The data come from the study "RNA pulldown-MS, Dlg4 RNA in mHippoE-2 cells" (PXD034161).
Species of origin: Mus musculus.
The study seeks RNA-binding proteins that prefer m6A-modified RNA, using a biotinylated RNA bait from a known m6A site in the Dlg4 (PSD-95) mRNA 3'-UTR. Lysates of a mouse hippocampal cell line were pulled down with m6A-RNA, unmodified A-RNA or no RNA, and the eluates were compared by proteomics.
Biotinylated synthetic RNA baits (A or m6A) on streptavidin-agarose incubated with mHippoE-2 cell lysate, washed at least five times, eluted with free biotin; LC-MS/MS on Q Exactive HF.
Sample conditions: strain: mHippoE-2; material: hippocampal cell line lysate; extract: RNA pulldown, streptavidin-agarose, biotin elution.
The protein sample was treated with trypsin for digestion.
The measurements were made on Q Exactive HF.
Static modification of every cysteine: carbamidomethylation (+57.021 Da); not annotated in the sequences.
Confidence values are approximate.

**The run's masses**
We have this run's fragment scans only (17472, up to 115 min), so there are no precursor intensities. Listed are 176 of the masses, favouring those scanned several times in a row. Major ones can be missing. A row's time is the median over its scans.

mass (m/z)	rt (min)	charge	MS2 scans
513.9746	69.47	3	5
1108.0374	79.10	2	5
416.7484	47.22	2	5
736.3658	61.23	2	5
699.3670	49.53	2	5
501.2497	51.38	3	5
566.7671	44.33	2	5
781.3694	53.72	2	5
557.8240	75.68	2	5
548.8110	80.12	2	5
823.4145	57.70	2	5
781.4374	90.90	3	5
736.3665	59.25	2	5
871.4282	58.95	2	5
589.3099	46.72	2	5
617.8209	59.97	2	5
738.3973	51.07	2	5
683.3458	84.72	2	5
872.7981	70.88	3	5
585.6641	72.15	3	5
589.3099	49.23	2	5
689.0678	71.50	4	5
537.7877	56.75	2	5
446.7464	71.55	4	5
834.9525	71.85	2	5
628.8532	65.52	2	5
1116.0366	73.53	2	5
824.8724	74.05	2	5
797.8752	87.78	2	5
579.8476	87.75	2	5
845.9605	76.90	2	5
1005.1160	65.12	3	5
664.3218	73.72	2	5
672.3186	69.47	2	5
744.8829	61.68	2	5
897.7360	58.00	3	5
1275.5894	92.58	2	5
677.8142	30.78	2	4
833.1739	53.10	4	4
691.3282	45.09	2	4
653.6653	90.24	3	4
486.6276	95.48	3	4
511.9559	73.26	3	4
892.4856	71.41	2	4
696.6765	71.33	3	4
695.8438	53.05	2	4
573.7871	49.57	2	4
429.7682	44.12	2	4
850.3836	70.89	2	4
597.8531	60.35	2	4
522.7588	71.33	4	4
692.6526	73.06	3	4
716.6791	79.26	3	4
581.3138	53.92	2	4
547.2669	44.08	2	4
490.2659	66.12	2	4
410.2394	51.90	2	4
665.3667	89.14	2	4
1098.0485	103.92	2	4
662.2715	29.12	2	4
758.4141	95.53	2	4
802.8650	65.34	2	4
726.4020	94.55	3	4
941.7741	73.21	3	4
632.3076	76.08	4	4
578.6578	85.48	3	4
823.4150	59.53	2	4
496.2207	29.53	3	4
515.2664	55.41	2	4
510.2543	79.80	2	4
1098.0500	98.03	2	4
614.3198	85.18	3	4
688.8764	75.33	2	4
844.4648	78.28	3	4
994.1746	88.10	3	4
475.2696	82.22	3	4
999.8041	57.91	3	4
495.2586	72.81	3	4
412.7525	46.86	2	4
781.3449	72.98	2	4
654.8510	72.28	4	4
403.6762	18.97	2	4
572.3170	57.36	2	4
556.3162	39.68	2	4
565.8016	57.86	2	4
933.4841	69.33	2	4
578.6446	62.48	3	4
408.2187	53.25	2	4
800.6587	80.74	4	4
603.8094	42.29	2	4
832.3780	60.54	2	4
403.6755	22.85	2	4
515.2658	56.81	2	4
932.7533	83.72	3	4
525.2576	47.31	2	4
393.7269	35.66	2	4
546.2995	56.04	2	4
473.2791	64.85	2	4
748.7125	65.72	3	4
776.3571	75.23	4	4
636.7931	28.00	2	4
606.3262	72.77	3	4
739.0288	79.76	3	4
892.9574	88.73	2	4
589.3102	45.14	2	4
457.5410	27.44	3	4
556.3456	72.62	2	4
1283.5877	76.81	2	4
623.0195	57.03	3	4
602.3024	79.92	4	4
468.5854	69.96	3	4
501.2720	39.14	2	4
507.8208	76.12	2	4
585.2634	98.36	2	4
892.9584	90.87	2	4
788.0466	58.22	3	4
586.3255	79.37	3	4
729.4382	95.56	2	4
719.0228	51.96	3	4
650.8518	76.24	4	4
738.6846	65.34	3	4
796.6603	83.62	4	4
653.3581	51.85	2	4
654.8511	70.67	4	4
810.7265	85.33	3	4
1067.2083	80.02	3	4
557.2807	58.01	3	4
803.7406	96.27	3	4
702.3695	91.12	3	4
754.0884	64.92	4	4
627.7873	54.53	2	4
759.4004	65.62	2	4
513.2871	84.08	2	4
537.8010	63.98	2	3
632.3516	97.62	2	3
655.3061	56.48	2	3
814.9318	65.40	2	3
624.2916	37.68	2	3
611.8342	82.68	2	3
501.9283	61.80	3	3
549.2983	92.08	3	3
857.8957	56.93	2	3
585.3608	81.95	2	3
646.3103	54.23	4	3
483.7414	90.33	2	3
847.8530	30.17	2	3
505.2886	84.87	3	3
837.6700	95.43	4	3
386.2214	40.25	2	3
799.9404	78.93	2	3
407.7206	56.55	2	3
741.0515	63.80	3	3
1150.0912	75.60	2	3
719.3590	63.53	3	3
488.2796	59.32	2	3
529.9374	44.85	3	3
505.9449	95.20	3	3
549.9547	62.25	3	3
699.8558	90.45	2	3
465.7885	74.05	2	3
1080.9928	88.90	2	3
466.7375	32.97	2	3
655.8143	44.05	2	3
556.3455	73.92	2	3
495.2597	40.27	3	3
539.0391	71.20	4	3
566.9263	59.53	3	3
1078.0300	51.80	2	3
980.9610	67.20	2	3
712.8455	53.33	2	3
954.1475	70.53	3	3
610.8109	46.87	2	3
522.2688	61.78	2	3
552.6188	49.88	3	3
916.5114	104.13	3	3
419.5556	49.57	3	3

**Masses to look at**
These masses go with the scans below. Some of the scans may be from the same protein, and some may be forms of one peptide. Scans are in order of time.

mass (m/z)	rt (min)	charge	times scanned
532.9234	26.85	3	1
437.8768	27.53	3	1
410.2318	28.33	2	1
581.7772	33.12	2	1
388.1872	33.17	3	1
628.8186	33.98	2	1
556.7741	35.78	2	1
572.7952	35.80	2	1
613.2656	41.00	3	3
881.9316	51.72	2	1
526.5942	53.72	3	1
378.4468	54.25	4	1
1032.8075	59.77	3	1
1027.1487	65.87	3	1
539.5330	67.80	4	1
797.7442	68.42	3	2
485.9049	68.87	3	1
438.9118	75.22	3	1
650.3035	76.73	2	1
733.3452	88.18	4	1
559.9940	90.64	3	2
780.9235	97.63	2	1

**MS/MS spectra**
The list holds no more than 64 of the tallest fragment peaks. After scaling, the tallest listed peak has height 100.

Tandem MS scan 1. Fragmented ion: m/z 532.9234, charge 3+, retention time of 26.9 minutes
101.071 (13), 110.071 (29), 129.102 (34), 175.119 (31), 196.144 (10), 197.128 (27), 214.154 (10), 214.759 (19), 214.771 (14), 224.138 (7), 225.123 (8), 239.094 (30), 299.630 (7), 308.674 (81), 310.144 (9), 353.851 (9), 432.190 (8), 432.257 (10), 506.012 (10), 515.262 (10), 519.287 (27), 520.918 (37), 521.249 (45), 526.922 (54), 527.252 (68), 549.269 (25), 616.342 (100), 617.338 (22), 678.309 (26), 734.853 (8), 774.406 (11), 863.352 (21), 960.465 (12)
Fragment annotation:
y5	616.342
y5^2+	308.674
precursor-NH3^3+	527.252
precursor-H2O^3+	526.922
y1	175.119
immonium H	110.071
y4	519.287
y12^2+	678.309
y10^2+	549.269
b8-NH3	863.352
a1	101.071
y9	960.465
y7	774.406
y3	432.257
a2	214.154
b5-H2O^2+	310.144
y13^2+	734.853
b2-NH3	225.123
b2-H2O	224.138
Best candidate: QLEEHGEGTPSKER
Estimated probability: 0.99
From: 28S rRNA (cytosine-C(5))-methyltransferase (Nsun5, Q8K4F6)

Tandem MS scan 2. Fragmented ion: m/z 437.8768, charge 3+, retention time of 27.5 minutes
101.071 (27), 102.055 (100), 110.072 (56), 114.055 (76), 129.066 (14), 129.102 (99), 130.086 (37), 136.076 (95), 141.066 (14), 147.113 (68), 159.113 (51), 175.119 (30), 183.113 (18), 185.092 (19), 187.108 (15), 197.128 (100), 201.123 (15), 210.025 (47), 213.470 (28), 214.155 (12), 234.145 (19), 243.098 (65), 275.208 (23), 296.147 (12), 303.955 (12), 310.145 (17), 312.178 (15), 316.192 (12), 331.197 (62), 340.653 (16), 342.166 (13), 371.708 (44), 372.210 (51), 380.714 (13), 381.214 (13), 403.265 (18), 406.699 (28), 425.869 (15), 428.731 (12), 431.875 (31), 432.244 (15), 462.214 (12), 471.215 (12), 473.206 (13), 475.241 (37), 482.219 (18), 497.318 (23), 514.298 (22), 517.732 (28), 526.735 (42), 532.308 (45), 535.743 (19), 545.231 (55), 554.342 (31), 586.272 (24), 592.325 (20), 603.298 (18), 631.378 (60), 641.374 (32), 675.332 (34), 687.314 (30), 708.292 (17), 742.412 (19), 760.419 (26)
Relative to scan 1, the neutral mass is about 285.14 Da lighter. Shifted by that mass, divided by the ion's charge: scan 1's y3 to 147.113 (y1 here), y4 to 234.145 (y2 here), y5 to 331.197 (y3 here), y9 to 675.332 (y7 here), y10^2+ to 406.699 (y8^2+ here).
Fragment annotation:
immonium E	102.055
y1-H2O	129.102
y1	147.113
y3	331.197
immonium H	110.072
y10-H2O^2+	526.735
y1-NH3	130.086
y7	675.332
precursor-H2O^3+	431.875
y8^2+	406.699
a1	101.071
y10^2+	535.743
y2	234.145
b4-H2O	482.219
b5-H2O^2+	310.145
y4	432.244
y9-H2O^2+	462.214
y9^2+	471.215
a2	214.155
Best candidate: QLEEHGEGTPSK
Estimated probability: 0.99
From: 28S rRNA (cytosine-C(5))-methyltransferase (Nsun5, Q8K4F6)

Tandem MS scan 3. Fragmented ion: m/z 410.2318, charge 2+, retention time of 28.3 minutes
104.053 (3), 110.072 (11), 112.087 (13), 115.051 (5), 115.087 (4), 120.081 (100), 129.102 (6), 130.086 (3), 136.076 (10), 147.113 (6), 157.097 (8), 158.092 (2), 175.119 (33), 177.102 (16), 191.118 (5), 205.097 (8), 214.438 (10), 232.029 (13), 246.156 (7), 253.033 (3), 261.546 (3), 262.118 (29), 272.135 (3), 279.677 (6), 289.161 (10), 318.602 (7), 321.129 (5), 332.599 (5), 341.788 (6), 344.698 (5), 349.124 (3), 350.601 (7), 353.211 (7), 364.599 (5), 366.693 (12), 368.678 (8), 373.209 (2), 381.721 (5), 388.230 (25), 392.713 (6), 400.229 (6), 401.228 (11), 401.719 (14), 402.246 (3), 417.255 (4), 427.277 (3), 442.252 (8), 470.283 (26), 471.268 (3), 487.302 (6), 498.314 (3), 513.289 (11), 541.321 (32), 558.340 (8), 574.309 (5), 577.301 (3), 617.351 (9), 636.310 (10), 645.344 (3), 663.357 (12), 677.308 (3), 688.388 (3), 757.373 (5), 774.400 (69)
Fragment annotation: nothing assigned
Best candidate: none found

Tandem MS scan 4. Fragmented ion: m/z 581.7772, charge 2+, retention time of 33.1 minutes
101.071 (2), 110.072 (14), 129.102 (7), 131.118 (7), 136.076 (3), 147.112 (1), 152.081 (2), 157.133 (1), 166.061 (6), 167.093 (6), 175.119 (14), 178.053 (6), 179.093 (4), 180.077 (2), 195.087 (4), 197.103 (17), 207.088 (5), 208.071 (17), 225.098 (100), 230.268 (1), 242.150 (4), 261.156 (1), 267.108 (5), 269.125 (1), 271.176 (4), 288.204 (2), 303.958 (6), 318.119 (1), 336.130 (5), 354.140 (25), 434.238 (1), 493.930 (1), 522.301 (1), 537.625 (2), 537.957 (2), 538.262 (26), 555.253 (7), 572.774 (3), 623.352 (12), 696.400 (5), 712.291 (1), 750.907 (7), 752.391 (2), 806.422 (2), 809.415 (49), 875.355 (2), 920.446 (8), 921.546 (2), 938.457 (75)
Fragment annotation:
b2	225.098
y8	938.457
y7	809.415
y9^2+	538.262
b3	354.140
a2	197.103
immonium H	110.072
y1	175.119
y5	623.352
y8-H2O	920.446
int(HE)	267.108
b2-H2O	207.088
b3-H2O	336.130
y2-NH3	271.176
precursor-H2O^2+	572.774
immonium Y	136.076
y6	752.391
b8	875.355
y2	288.204
b7	712.291
y4	522.301
y3-NH3	434.238
Best candidate: SHEGETAYIR
Estimated probability: 0.99
From: Serine/arginine-rich splicing factor 1 (Srsf1, Q6PDM2)

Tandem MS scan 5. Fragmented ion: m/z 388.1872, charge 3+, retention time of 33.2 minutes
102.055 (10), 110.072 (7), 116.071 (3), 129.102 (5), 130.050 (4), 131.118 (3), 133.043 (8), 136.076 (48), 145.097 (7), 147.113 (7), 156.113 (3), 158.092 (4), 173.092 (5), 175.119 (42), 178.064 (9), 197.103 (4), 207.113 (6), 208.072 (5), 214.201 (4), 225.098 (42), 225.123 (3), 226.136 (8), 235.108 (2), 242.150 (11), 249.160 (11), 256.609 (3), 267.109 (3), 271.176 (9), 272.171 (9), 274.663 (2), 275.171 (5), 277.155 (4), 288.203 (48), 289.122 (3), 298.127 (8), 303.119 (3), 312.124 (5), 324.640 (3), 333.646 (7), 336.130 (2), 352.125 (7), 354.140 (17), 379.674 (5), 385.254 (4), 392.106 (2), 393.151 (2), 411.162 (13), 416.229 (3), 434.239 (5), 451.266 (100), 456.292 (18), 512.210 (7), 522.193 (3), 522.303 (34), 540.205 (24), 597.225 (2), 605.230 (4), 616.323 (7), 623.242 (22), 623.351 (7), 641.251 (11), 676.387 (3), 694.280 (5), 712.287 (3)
The same neutral mass as scan 4, at another charge and at about the same time. The peaks in common include scan 4's b2, b3, b7, y1, y2, y4 and y5.
Fragment annotation:
y3	451.266
immonium Y	136.076
y2	288.203
b2	225.098
y1	175.119
y4	522.303
b5	540.205
b6-H2O	623.242
b3	354.140
b4	411.162
b6	641.251
int(YI-CO)	249.160
immonium E	102.055
y2-NH3	271.176
y3^2+	226.136
y5	623.351
immonium H	110.072
a5	512.210
int(TA-CO)	145.097
int(AY-CO)	207.113
y3-NH3	434.239
b6-H2O^2+	312.124
b7-H2O	694.280
int(TA)	173.092
y1-NH3	158.092
a2	197.103
int(YI)	277.155
b7	712.287
b5-H2O	522.193
int(HE)	267.109
int(AY)	235.108
b4-H2O	393.151
b3-H2O	336.130
Best candidate: SHEGETAYIR
Estimated probability: 0.99
From: Serine/arginine-rich splicing factor 1 (Srsf1, Q6PDM2)

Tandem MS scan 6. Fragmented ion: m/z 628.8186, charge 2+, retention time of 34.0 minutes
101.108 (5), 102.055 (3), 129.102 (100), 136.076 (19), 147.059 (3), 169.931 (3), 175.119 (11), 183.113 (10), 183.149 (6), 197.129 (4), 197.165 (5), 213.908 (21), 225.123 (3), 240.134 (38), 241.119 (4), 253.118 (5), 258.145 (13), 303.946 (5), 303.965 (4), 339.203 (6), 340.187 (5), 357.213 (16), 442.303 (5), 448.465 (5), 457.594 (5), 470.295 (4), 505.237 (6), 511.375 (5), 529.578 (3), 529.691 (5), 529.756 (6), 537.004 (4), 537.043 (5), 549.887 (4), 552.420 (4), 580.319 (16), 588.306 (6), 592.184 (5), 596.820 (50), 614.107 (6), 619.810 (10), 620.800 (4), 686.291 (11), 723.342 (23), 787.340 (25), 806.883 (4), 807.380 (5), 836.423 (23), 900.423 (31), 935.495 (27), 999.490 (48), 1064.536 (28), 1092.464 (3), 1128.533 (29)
Fragment annotation:
precursor-CH4SO^2+	596.820
y8	999.490
b2-H2O	240.134
y7	900.423
y9	1128.533
y9-CH4SO	1064.536
y8-CH4SO	935.495
y6	787.340
y7-CH4SO	836.423
y6-CH4SO	723.342
immonium Y	136.076
b3	357.213
b2	258.145
y1	175.119
y5	686.291
precursor-H2O^2+	619.810
b3-H2O	339.203
a1	101.108
a4	442.303
b3-NH3	340.187
b2-NH3	241.119
b4	470.295
immonium E	102.055
Best candidate: KEVLTNM[+15.9949]YSR
Estimated probability: 0.90

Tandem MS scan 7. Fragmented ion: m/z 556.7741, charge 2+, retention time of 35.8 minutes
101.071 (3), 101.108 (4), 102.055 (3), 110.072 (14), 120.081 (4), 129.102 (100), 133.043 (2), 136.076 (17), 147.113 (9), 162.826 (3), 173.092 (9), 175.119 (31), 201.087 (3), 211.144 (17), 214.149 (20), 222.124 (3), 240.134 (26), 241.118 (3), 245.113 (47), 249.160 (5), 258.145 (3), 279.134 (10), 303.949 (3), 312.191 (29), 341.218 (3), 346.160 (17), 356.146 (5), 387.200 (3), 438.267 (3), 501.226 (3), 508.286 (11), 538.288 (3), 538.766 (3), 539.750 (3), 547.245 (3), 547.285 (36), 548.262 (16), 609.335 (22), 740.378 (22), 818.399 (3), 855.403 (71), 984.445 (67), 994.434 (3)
Fragment annotation:
y7	855.403
y8	984.445
y1	175.119
b2-H2O	240.134
y5	609.335
y6	740.378
immonium Y	136.076
precursor-NH3^2+	548.262
y4	508.286
b3-NH3	356.146
a1	101.108
immonium E	102.055
b2	258.145
b2-NH3	241.118
Best candidate: KEDMTYAVR
Estimated probability: 0.99
From: Serine/arginine-rich splicing factor 1 (Srsf1, Q6PDM2)

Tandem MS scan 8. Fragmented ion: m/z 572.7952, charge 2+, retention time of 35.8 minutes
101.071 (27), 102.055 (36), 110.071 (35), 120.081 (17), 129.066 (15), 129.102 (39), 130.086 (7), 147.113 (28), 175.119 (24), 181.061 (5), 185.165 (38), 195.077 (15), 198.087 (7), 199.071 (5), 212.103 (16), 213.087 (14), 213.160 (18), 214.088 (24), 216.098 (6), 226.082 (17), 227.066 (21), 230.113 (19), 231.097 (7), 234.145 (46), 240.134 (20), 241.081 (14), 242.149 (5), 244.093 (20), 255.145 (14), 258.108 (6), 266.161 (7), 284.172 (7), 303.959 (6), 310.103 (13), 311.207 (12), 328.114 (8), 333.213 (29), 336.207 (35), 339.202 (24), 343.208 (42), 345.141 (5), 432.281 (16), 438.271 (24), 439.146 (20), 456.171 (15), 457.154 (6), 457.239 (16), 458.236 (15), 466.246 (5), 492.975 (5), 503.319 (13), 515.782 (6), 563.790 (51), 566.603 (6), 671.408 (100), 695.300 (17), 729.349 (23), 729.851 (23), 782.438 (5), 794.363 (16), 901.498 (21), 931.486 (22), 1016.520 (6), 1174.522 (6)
Fragment annotation:
y7	671.408
precursor-H2O^2+	563.790
y2	234.145
y1-H2O	129.102
immonium E	102.055
y7^2+	336.207
y3	333.213
y1	147.113
a1	101.071
int(PAAV)	339.202
int(PAAVV)	438.271
y9	901.498
b2-NH3	227.066
b2	244.093
int(PAA)	240.134
b2-H2O	226.082
b7-H2O	695.300
y4	432.281
b8-H2O	794.363
b4-H2O	456.171
int(TE-H2O)	213.087
y5	503.319
b3-NH3	328.114
y1-NH3	130.086
int(TE)	231.097
y10	1016.520
b4-NH3	457.154
a2	216.098
y8-H2O	782.438
b3	345.141
int(AAV)	242.149
Best candidate: QDTEPAAVVSK
Estimated probability: 0.99
From: Ribonuclease H1 (Rnaseh1, O70338)

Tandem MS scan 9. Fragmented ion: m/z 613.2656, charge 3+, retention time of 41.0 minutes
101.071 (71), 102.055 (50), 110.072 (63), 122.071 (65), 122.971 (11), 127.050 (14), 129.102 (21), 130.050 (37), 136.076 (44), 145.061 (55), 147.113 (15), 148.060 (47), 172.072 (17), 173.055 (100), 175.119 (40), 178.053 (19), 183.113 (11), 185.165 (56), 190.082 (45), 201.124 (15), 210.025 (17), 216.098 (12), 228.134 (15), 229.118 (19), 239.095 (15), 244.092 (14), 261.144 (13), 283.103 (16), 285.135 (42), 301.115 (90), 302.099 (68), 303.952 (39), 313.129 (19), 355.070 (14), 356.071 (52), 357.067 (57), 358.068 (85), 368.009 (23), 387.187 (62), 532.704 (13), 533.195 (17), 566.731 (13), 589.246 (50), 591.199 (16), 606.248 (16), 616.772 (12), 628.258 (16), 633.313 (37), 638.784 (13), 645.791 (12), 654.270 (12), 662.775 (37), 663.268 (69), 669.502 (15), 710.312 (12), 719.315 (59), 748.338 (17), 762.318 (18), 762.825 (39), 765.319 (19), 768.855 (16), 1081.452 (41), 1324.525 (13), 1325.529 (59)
Fragment annotation: nothing assigned
Best candidate: unidentified

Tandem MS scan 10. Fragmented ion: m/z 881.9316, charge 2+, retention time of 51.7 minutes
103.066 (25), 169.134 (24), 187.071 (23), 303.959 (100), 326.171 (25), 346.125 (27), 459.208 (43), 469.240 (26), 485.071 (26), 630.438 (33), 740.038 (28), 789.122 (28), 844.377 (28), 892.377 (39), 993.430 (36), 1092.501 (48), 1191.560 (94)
Fragment annotation:
y11	1191.560
y10	1092.501
b4	459.208
y8	892.377
y9	993.430
int(SEE)	346.125
Best candidate: LSEEIVVTPNQDSGM[+15.9949]K
Estimated probability: 0.90
From: Zinc finger CCCH domain-containing protein 14 (Zc3h14, Q8BJ05)

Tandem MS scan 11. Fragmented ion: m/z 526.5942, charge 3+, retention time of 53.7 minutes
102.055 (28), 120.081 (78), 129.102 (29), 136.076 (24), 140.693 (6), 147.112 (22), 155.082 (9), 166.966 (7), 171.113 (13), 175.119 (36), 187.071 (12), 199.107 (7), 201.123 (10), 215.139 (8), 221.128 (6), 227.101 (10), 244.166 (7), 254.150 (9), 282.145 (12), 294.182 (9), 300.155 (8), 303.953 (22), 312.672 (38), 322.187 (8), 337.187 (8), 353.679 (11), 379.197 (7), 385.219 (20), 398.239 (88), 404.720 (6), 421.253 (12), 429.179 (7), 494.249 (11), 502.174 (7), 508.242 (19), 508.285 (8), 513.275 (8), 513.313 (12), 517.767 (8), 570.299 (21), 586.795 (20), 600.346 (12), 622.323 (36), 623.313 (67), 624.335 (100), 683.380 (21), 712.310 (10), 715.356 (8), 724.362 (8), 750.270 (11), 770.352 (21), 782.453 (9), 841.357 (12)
Fragment annotation:
y6	624.335
y4	398.239
y6^2+	312.672
y1-H2O	129.102
a1	102.055
y1	147.112
b5-H2O	508.242
int(LGE-H2O)	282.145
b8	841.357
b2	227.101
b7	712.310
int(LGE)	300.155
y10-H2O^2+	517.767
y2	244.166
a2	199.107
b4-H2O	379.197
Best candidate: EPLGEGEELPEPGPK
Estimated probability: 0.99
From: Ribonuclease H1 (Rnaseh1, O70338)

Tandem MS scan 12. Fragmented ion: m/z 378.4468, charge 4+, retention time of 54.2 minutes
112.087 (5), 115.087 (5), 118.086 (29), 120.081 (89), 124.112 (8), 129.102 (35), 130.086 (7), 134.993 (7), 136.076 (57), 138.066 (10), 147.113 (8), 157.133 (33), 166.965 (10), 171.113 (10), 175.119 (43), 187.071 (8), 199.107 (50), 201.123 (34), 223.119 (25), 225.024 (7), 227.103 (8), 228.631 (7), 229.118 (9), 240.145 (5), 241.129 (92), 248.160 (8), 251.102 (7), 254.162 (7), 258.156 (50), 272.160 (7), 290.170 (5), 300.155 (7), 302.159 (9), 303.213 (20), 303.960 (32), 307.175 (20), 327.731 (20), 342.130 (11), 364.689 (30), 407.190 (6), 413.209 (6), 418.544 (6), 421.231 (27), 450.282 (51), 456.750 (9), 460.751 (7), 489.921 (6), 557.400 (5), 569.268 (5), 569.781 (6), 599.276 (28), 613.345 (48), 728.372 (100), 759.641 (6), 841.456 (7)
Fragment annotation:
y5	728.372
b2-NH3	241.129
immonium F	120.081
immonium Y	136.076
y3	450.282
int(PE-CO)	199.107
b2	258.156
y4	613.345
y1	175.119
int(ID-CO)	201.123
y5^2+	364.689
b5	599.276
y6^2+	421.231
y4^2+	307.175
y2	303.213
int(PED)	342.130
y7^2+	456.750
int(ID)	229.118
int(PE)	227.103
int(DA)	187.071
y6	841.456
int(DAI)	300.155
int(RP)	254.162
y10^3+	418.544
y9-H2O^2+	569.781
immonium R-NH3	112.087
b2-H2O	240.145
Best candidate: TRPEDAIDYFKR
Estimated probability: 0.99
From: 28S rRNA (cytosine-C(5))-methyltransferase (Nsun5, Q8K4F6)

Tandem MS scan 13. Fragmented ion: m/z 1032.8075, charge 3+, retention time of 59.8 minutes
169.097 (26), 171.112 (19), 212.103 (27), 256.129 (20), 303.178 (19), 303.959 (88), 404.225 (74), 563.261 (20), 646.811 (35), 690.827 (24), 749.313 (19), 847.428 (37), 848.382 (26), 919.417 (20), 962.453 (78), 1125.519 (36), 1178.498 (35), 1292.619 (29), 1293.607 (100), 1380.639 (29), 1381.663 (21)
Fragment annotation:
y11	1293.607
y8	962.453
y3	404.225
y7	847.428
y9	1125.519
b12	1178.498
y12	1380.639
int(PN)	212.103
b8	848.382
int(PA)	169.097
y12^2+	690.827
int(SPA)	256.129
y9^2+	563.261
b9	919.417
y2	303.178
b2	171.112
b7	749.313
Best candidate: AVSTEM[+15.9949]NVAGDSPNVLDSPAYN[+0.9840]SQEVTQR
Estimated probability: 0.90
From: DNA polymerase eta (Polh, Q9JJN0)

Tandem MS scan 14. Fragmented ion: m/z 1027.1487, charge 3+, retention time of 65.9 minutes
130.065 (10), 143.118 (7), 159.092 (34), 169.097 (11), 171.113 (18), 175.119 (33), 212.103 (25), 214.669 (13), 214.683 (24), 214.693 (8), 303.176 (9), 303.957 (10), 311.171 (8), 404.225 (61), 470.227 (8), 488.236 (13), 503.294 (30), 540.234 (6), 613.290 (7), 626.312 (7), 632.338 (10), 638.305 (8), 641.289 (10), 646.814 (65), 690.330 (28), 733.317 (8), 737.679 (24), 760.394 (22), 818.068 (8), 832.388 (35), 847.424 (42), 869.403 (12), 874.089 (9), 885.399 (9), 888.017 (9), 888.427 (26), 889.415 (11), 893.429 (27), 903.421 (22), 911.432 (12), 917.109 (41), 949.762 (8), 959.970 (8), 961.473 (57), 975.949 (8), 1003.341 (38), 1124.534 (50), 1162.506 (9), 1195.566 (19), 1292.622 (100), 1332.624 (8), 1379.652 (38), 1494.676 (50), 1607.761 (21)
Relative to scan 13, the neutral mass is about 16.98 Da lighter. Shared peaks include that scan's b2, y2, y3 and y7.
Fragment annotation:
y11	1292.622
y11^2+	646.814
y3	404.225
y8	961.473
y9	1124.534
y13	1494.676
y7	847.424
y12	1379.652
b8	832.388
y1	175.119
y4	503.294
y12^2+	690.330
int(PN)	212.103
y6	760.394
b9	903.421
y14	1607.761
y10	1195.566
b2	171.113
b5	488.236
int(PA)	169.097
y5	632.338
b12	1162.506
y2	303.176
y11-NH3^2+	638.305
int(PNV)	311.171
b5-H2O	470.227
b7	733.317
a2	143.118
int(PNVLDS)	626.312
Best candidate: AVSTEMNVAGDSPNVLDSPAYNSQEVTQR
Estimated probability: 0.99
From: DNA polymerase eta (Polh, Q9JJN0)

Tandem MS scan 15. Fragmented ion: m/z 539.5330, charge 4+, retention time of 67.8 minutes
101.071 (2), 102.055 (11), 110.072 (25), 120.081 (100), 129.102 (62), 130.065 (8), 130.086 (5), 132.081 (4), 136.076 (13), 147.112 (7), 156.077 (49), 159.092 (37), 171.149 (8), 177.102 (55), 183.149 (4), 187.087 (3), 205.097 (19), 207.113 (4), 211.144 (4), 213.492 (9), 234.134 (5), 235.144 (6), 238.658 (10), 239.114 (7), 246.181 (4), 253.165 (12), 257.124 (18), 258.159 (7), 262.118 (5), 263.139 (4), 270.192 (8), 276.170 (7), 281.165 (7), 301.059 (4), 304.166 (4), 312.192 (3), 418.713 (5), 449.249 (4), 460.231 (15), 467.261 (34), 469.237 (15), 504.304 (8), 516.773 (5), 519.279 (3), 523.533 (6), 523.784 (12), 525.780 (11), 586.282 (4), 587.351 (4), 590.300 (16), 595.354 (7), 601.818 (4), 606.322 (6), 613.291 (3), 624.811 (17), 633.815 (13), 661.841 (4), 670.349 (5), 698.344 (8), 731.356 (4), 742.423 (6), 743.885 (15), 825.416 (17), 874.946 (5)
Fragment annotation:
immonium F	120.081
y1	156.077
y4	467.261
immonium H	110.072
y2	257.124
b11-H2O^2+	624.811
b10^2+	590.300
b8^2+	469.237
b8-H2O^2+	460.231
b11^2+	633.815
b2-NH3	253.165
precursor-CH4SO^4+ 13C	523.784
immonium E	102.055
b9^2+	525.780
b12-H2O^2+	698.344
b4	504.304
b2	270.192
y5	595.354
y2-H2O	239.114
b5^2+	281.165
int(FK)	276.170
precursor-CH4SO^4+	523.533
y6	742.423
b9-H2O^2+	516.773
b7^2+	418.713
y4^2+	234.134
int(PL-CO)	183.149
int(PL)	211.144
y4-H2O	449.249
int(PLT)	312.192
immonium Q	101.071
Best candidate: LRPHGM[+15.9949]QTLESFFKPLTH
Estimated probability: 0.99
From: DNA polymerase eta (Polh, Q9JJN0)

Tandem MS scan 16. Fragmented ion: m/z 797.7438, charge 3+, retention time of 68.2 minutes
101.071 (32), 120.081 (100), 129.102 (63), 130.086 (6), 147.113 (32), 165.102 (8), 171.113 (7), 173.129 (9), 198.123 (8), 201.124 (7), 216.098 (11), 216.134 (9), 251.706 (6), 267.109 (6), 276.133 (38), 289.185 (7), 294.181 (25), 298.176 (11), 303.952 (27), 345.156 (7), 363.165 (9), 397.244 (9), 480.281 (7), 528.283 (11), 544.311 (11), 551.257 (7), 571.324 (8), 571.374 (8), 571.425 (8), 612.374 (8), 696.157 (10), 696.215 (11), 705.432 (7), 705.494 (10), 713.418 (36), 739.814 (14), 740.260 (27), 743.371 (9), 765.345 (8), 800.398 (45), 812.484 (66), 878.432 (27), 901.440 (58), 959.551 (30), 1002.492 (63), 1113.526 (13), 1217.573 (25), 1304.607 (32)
Fragment annotation:
immonium F	120.081
b8	812.484
y9	1002.492
y1-H2O	129.102
y8	901.440
y7	800.398
int(FQ)	276.133
b7	713.418
y1	147.113
immonium Q	101.071
y12	1304.607
b9	959.551
y11	1217.573
y2	294.181
y10-NH3	1113.526
int(PSL)	298.176
y4	528.283
int(QS)	216.098
b10^2+	544.311
y6	743.371
a2	173.129
int(FQS)	363.165
int(PSLV)	397.244
int(SK)	216.134
int(SK-H2O)	198.123
b9^2+	480.281
int(FQS-H2O)	345.156
b2	201.124
y1-NH3	130.086
Best candidate: LSSKPSLVFQSSQTTGSQSFFK
Estimated probability: 0.99
From: DNA polymerase eta (Polh, Q9JJN0)

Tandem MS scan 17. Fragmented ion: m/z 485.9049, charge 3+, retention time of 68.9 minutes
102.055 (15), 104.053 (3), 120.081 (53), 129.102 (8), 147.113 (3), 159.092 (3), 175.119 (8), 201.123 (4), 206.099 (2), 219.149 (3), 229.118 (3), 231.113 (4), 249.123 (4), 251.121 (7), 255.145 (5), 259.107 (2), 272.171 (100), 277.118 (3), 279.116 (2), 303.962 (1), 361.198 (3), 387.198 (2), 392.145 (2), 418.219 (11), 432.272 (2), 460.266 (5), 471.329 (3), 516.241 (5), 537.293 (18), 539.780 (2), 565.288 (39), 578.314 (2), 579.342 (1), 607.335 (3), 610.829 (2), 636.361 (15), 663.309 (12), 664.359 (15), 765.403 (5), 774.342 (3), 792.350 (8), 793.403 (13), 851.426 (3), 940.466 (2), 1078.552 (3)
Fragment annotation:
y2	272.171
immonium F	120.081
b5	565.288
a5	537.293
b6	664.359
a6	636.361
immonium E	102.055
b7	793.403
y5	663.309
b4	418.219
y1	175.119
y6	792.350
a7	765.403
y4	516.241
y2-NH3	255.145
int(EF-CO)	249.123
int(VE-CO)	201.123
int(EF)	277.118
b3	361.198
int(VE)	229.118
y6-H2O	774.342
y3	387.198
int(FED)	392.145
int(EF-H2O)	259.107
b8	940.466
Best candidate: RGFGFVEFEDPR
Estimated probability: 0.99
From: Serine/arginine-rich splicing factor 5 (Srsf5, O35326)

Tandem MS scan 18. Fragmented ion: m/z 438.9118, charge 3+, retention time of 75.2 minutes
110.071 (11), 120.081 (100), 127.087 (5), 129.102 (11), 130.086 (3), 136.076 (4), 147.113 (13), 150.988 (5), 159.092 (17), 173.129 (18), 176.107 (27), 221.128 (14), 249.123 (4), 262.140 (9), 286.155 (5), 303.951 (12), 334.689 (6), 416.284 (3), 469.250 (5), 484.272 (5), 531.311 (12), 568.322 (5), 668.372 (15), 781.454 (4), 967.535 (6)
Fragment annotation:
immonium F	120.081
immonium W	159.092
y6	668.372
a2	221.128
y1	147.113
y5	531.311
y1-H2O	129.102
immonium H	110.071
y2	262.140
y8	967.535
y6^2+	334.689
int(VW)	286.155
y8^2+	484.272
y7	781.454
b2	249.123
y1-NH3	130.086
Best candidate: FTVWLHGVLDK
Estimated probability: 0.99
From: Zinc finger CCCH domain-containing protein 14 (Zc3h14, Q8BJ05)

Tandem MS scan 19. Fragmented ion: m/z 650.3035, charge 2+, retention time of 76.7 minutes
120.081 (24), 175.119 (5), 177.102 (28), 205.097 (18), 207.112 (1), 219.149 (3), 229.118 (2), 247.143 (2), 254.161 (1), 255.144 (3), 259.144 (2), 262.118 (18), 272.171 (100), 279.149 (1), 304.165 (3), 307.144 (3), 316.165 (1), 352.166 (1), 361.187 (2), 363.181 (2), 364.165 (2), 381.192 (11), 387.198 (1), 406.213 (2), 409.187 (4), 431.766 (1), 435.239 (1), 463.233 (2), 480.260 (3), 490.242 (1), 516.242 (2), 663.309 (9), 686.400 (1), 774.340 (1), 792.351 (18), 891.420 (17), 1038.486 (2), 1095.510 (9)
Compared with scan 17, this peptide measures about 156.10 Da lighter. Shared peaks include scan 17's y1, y2, y3, y4, y5 and y6. Moved by the same mass: that scan's b3 to 205.097 (b2 here), b4 to 262.118 (b3 here), b5 to 409.187 (b4 here).
Fragment annotation:
y2	272.171
a2	177.102
immonium F	120.081
y6	792.351
b3	262.118
b2	205.097
y7	891.420
a4	381.192
y9	1095.510
y5	663.309
y1	175.119
b4	409.187
int(FV-CO)	219.149
y2-NH3	255.144
int(GFV)	304.165
y8	1038.486
y4	516.242
int(FV)	247.143
int(VE)	229.118
y2-H2O	254.161
y6-H2O	774.340
y3	387.198
b5-H2O	490.242
int(FGF)	352.166
Best candidate: GFGFVEFEDPR
Estimated probability: 0.99
From: Serine/arginine-rich splicing factor 5 (Srsf5, O35326)

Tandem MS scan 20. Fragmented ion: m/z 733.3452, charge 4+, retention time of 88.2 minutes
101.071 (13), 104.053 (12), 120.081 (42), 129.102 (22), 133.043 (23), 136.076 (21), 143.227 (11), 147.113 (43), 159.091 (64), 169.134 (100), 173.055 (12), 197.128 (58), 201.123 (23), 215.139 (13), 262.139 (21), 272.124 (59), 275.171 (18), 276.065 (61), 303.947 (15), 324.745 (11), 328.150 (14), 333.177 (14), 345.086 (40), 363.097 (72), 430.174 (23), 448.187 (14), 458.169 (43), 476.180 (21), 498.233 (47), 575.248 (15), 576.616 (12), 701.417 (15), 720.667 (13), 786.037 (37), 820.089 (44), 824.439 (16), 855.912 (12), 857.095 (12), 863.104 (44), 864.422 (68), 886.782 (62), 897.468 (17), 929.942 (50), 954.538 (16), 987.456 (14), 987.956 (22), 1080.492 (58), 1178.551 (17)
Fragment annotation:
int(VP-CO)	169.134
b3	363.097
y14^2+	864.422
immonium W	159.091
b2	276.065
int(VP)	197.128
y17^2+	1080.492
y15^2+	929.942
int(PVWD)	498.233
b4-H2O	458.169
y1	147.113
immonium F	120.081
b3-H2O	345.086
y19^3+	786.037
int(SL)	201.123
a1	133.043
y16^2+ 13C	987.956
y1-H2O	129.102
immonium Y	136.076
b4	476.180
y2	275.171
y19^2+	1178.551
y6	701.417
b5	575.248
y16^2+	987.456
a4	448.187
immonium Q	101.071
y17^3+	720.667
y14-NH3^2+	855.912
immonium M	104.053
y14^3+	576.616
Best candidate: CDSLVPVWDMPEHTDYHFALELQK
Estimated probability: 0.90
From: DNA polymerase eta (Polh, Q9JJN0)

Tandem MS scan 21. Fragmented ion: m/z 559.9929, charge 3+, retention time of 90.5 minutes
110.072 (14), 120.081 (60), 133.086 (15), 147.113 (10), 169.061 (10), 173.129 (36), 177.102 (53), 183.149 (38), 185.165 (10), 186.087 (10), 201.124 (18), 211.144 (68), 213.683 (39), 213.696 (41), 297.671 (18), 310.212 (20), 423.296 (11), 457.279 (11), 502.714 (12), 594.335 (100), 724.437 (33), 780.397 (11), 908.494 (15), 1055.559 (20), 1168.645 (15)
Fragment annotation:
y5	594.335
int(PL)	211.144
immonium F	120.081
int(PL-CO)	183.149
a2	173.129
int(PLV)	310.212
y9	1055.559
y5^2+	297.671
b2	201.124
y8	908.494
y10	1168.645
immonium H	110.072
int(PLVL)	423.296
y1	147.113
Best candidate: ISPLVLFSNLPVNHK
Estimated probability: 0.90
From: Ashwin (Q922M7)

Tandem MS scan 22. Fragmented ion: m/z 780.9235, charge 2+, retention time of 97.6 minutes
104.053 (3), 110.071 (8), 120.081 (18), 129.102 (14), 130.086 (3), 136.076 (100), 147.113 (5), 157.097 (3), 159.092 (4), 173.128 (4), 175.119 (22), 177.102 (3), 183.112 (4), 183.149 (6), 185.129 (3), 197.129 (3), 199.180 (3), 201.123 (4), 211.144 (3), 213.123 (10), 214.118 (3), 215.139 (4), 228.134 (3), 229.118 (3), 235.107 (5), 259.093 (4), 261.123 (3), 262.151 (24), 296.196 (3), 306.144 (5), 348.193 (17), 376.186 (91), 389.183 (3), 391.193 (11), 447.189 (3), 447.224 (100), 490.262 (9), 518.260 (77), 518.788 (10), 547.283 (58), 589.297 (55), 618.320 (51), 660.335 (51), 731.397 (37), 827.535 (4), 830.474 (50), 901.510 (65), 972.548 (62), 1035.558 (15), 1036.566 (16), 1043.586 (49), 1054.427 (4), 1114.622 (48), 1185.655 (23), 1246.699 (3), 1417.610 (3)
Fragment annotation:
b4	447.224
immonium Y	136.076
b3	376.186
b5	518.260
y9	901.510
y10	972.548
y5	547.283
b6	589.297
b7	660.335
y6	618.320
y8	830.474
y11	1043.586
y12	1114.622
y7	731.397
y2	262.151
y13	1185.655
y1	175.119
a3	348.193
int(GV-CO)	129.102
y3	391.193
b2	213.123
y4	490.262
int(YA)	235.107
int(YAA)	306.144
int(VE-CO)	201.123
int(AGV)	228.134
a2	185.129
int(AAA)	214.118
int(GV)	157.097
int(VE)	229.118
Best candidate: [+42.0106]-GLYAAAAAVLAGVESR
Estimated probability: 0.99
From: 28S rRNA (cytosine-C(5))-methyltransferase (Nsun5, Q8K4F6)

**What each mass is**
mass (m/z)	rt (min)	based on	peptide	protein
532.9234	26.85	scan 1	QLEEHGEGTPSKER	Nsun5
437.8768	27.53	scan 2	QLEEHGEGTPSK	Nsun5
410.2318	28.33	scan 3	unknown	-
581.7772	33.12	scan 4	SHEGETAYIR	Srsf1
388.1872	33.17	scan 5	SHEGETAYIR	Srsf1
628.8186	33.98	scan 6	KEVLTNM[+15.9949]YSR	-
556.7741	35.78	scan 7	KEDMTYAVR	Srsf1
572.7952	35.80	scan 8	QDTEPAAVVSK	Rnaseh1
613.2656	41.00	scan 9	unknown	-
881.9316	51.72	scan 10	LSEEIVVTPNQDSGM[+15.9949]K	Zc3h14
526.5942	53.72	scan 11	EPLGEGEELPEPGPK	Rnaseh1
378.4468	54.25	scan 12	TRPEDAIDYFKR	Nsun5
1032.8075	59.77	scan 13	AVSTEM[+15.9949]NVAGDSPNVLDSPAYN[+0.9840]SQEVTQR	Polh
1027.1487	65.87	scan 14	AVSTEMNVAGDSPNVLDSPAYNSQEVTQR	Polh
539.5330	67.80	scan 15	LRPHGM[+15.9949]QTLESFFKPLTH	Polh
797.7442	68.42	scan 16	LSSKPSLVFQSSQTTGSQSFFK	Polh
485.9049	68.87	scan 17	RGFGFVEFEDPR	Srsf5
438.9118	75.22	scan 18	FTVWLHGVLDK	Zc3h14
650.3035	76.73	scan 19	GFGFVEFEDPR	Srsf5
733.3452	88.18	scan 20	CDSLVPVWDMPEHTDYHFALELQK	Polh
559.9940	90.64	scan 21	ISPLVLFSNLPVNHK	Ashwin (Q922M7)
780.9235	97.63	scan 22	[+42.0106]-GLYAAAAAVLAGVESR	Nsun5

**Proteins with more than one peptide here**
- Scans 1, 2, 12 and 22: 4 peptides of 28S rRNA (cytosine-C(5))-methyltransferase (Nsun5, Q8K4F6). These scans cover residues 2-17, 145-156 and 317-330 of its 465 residues.
- Scans 4, 5 and 7: 2 peptides of Serine/arginine-rich splicing factor 1 (Srsf1, Q6PDM2). These scans cover residues 165-173 and 182-191 of its 248 residues.
- Scans 8 and 11: 2 peptides of Ribonuclease H1 (Rnaseh1, O70338). These scans cover residues 101-115 and 119-129 of its 285 residues.
- Scans 10 and 18: 2 peptides of Zinc finger CCCH domain-containing protein 14 (Zc3h14, Q8BJ05). These scans cover residues 62-72 and 474-489 of its 735 residues.
- Scans 13, 14, 15, 16 and 20: 4 peptides of DNA polymerase eta (Polh, Q9JJN0). These scans cover residues 507-528, 580-608, 619-642 and 677-694 of its 694 residues.
- Scans 17 and 19: 2 peptides of Serine/arginine-rich splicing factor 5 (Srsf5, O35326). These scans cover residues 37-48 of its 269 residues.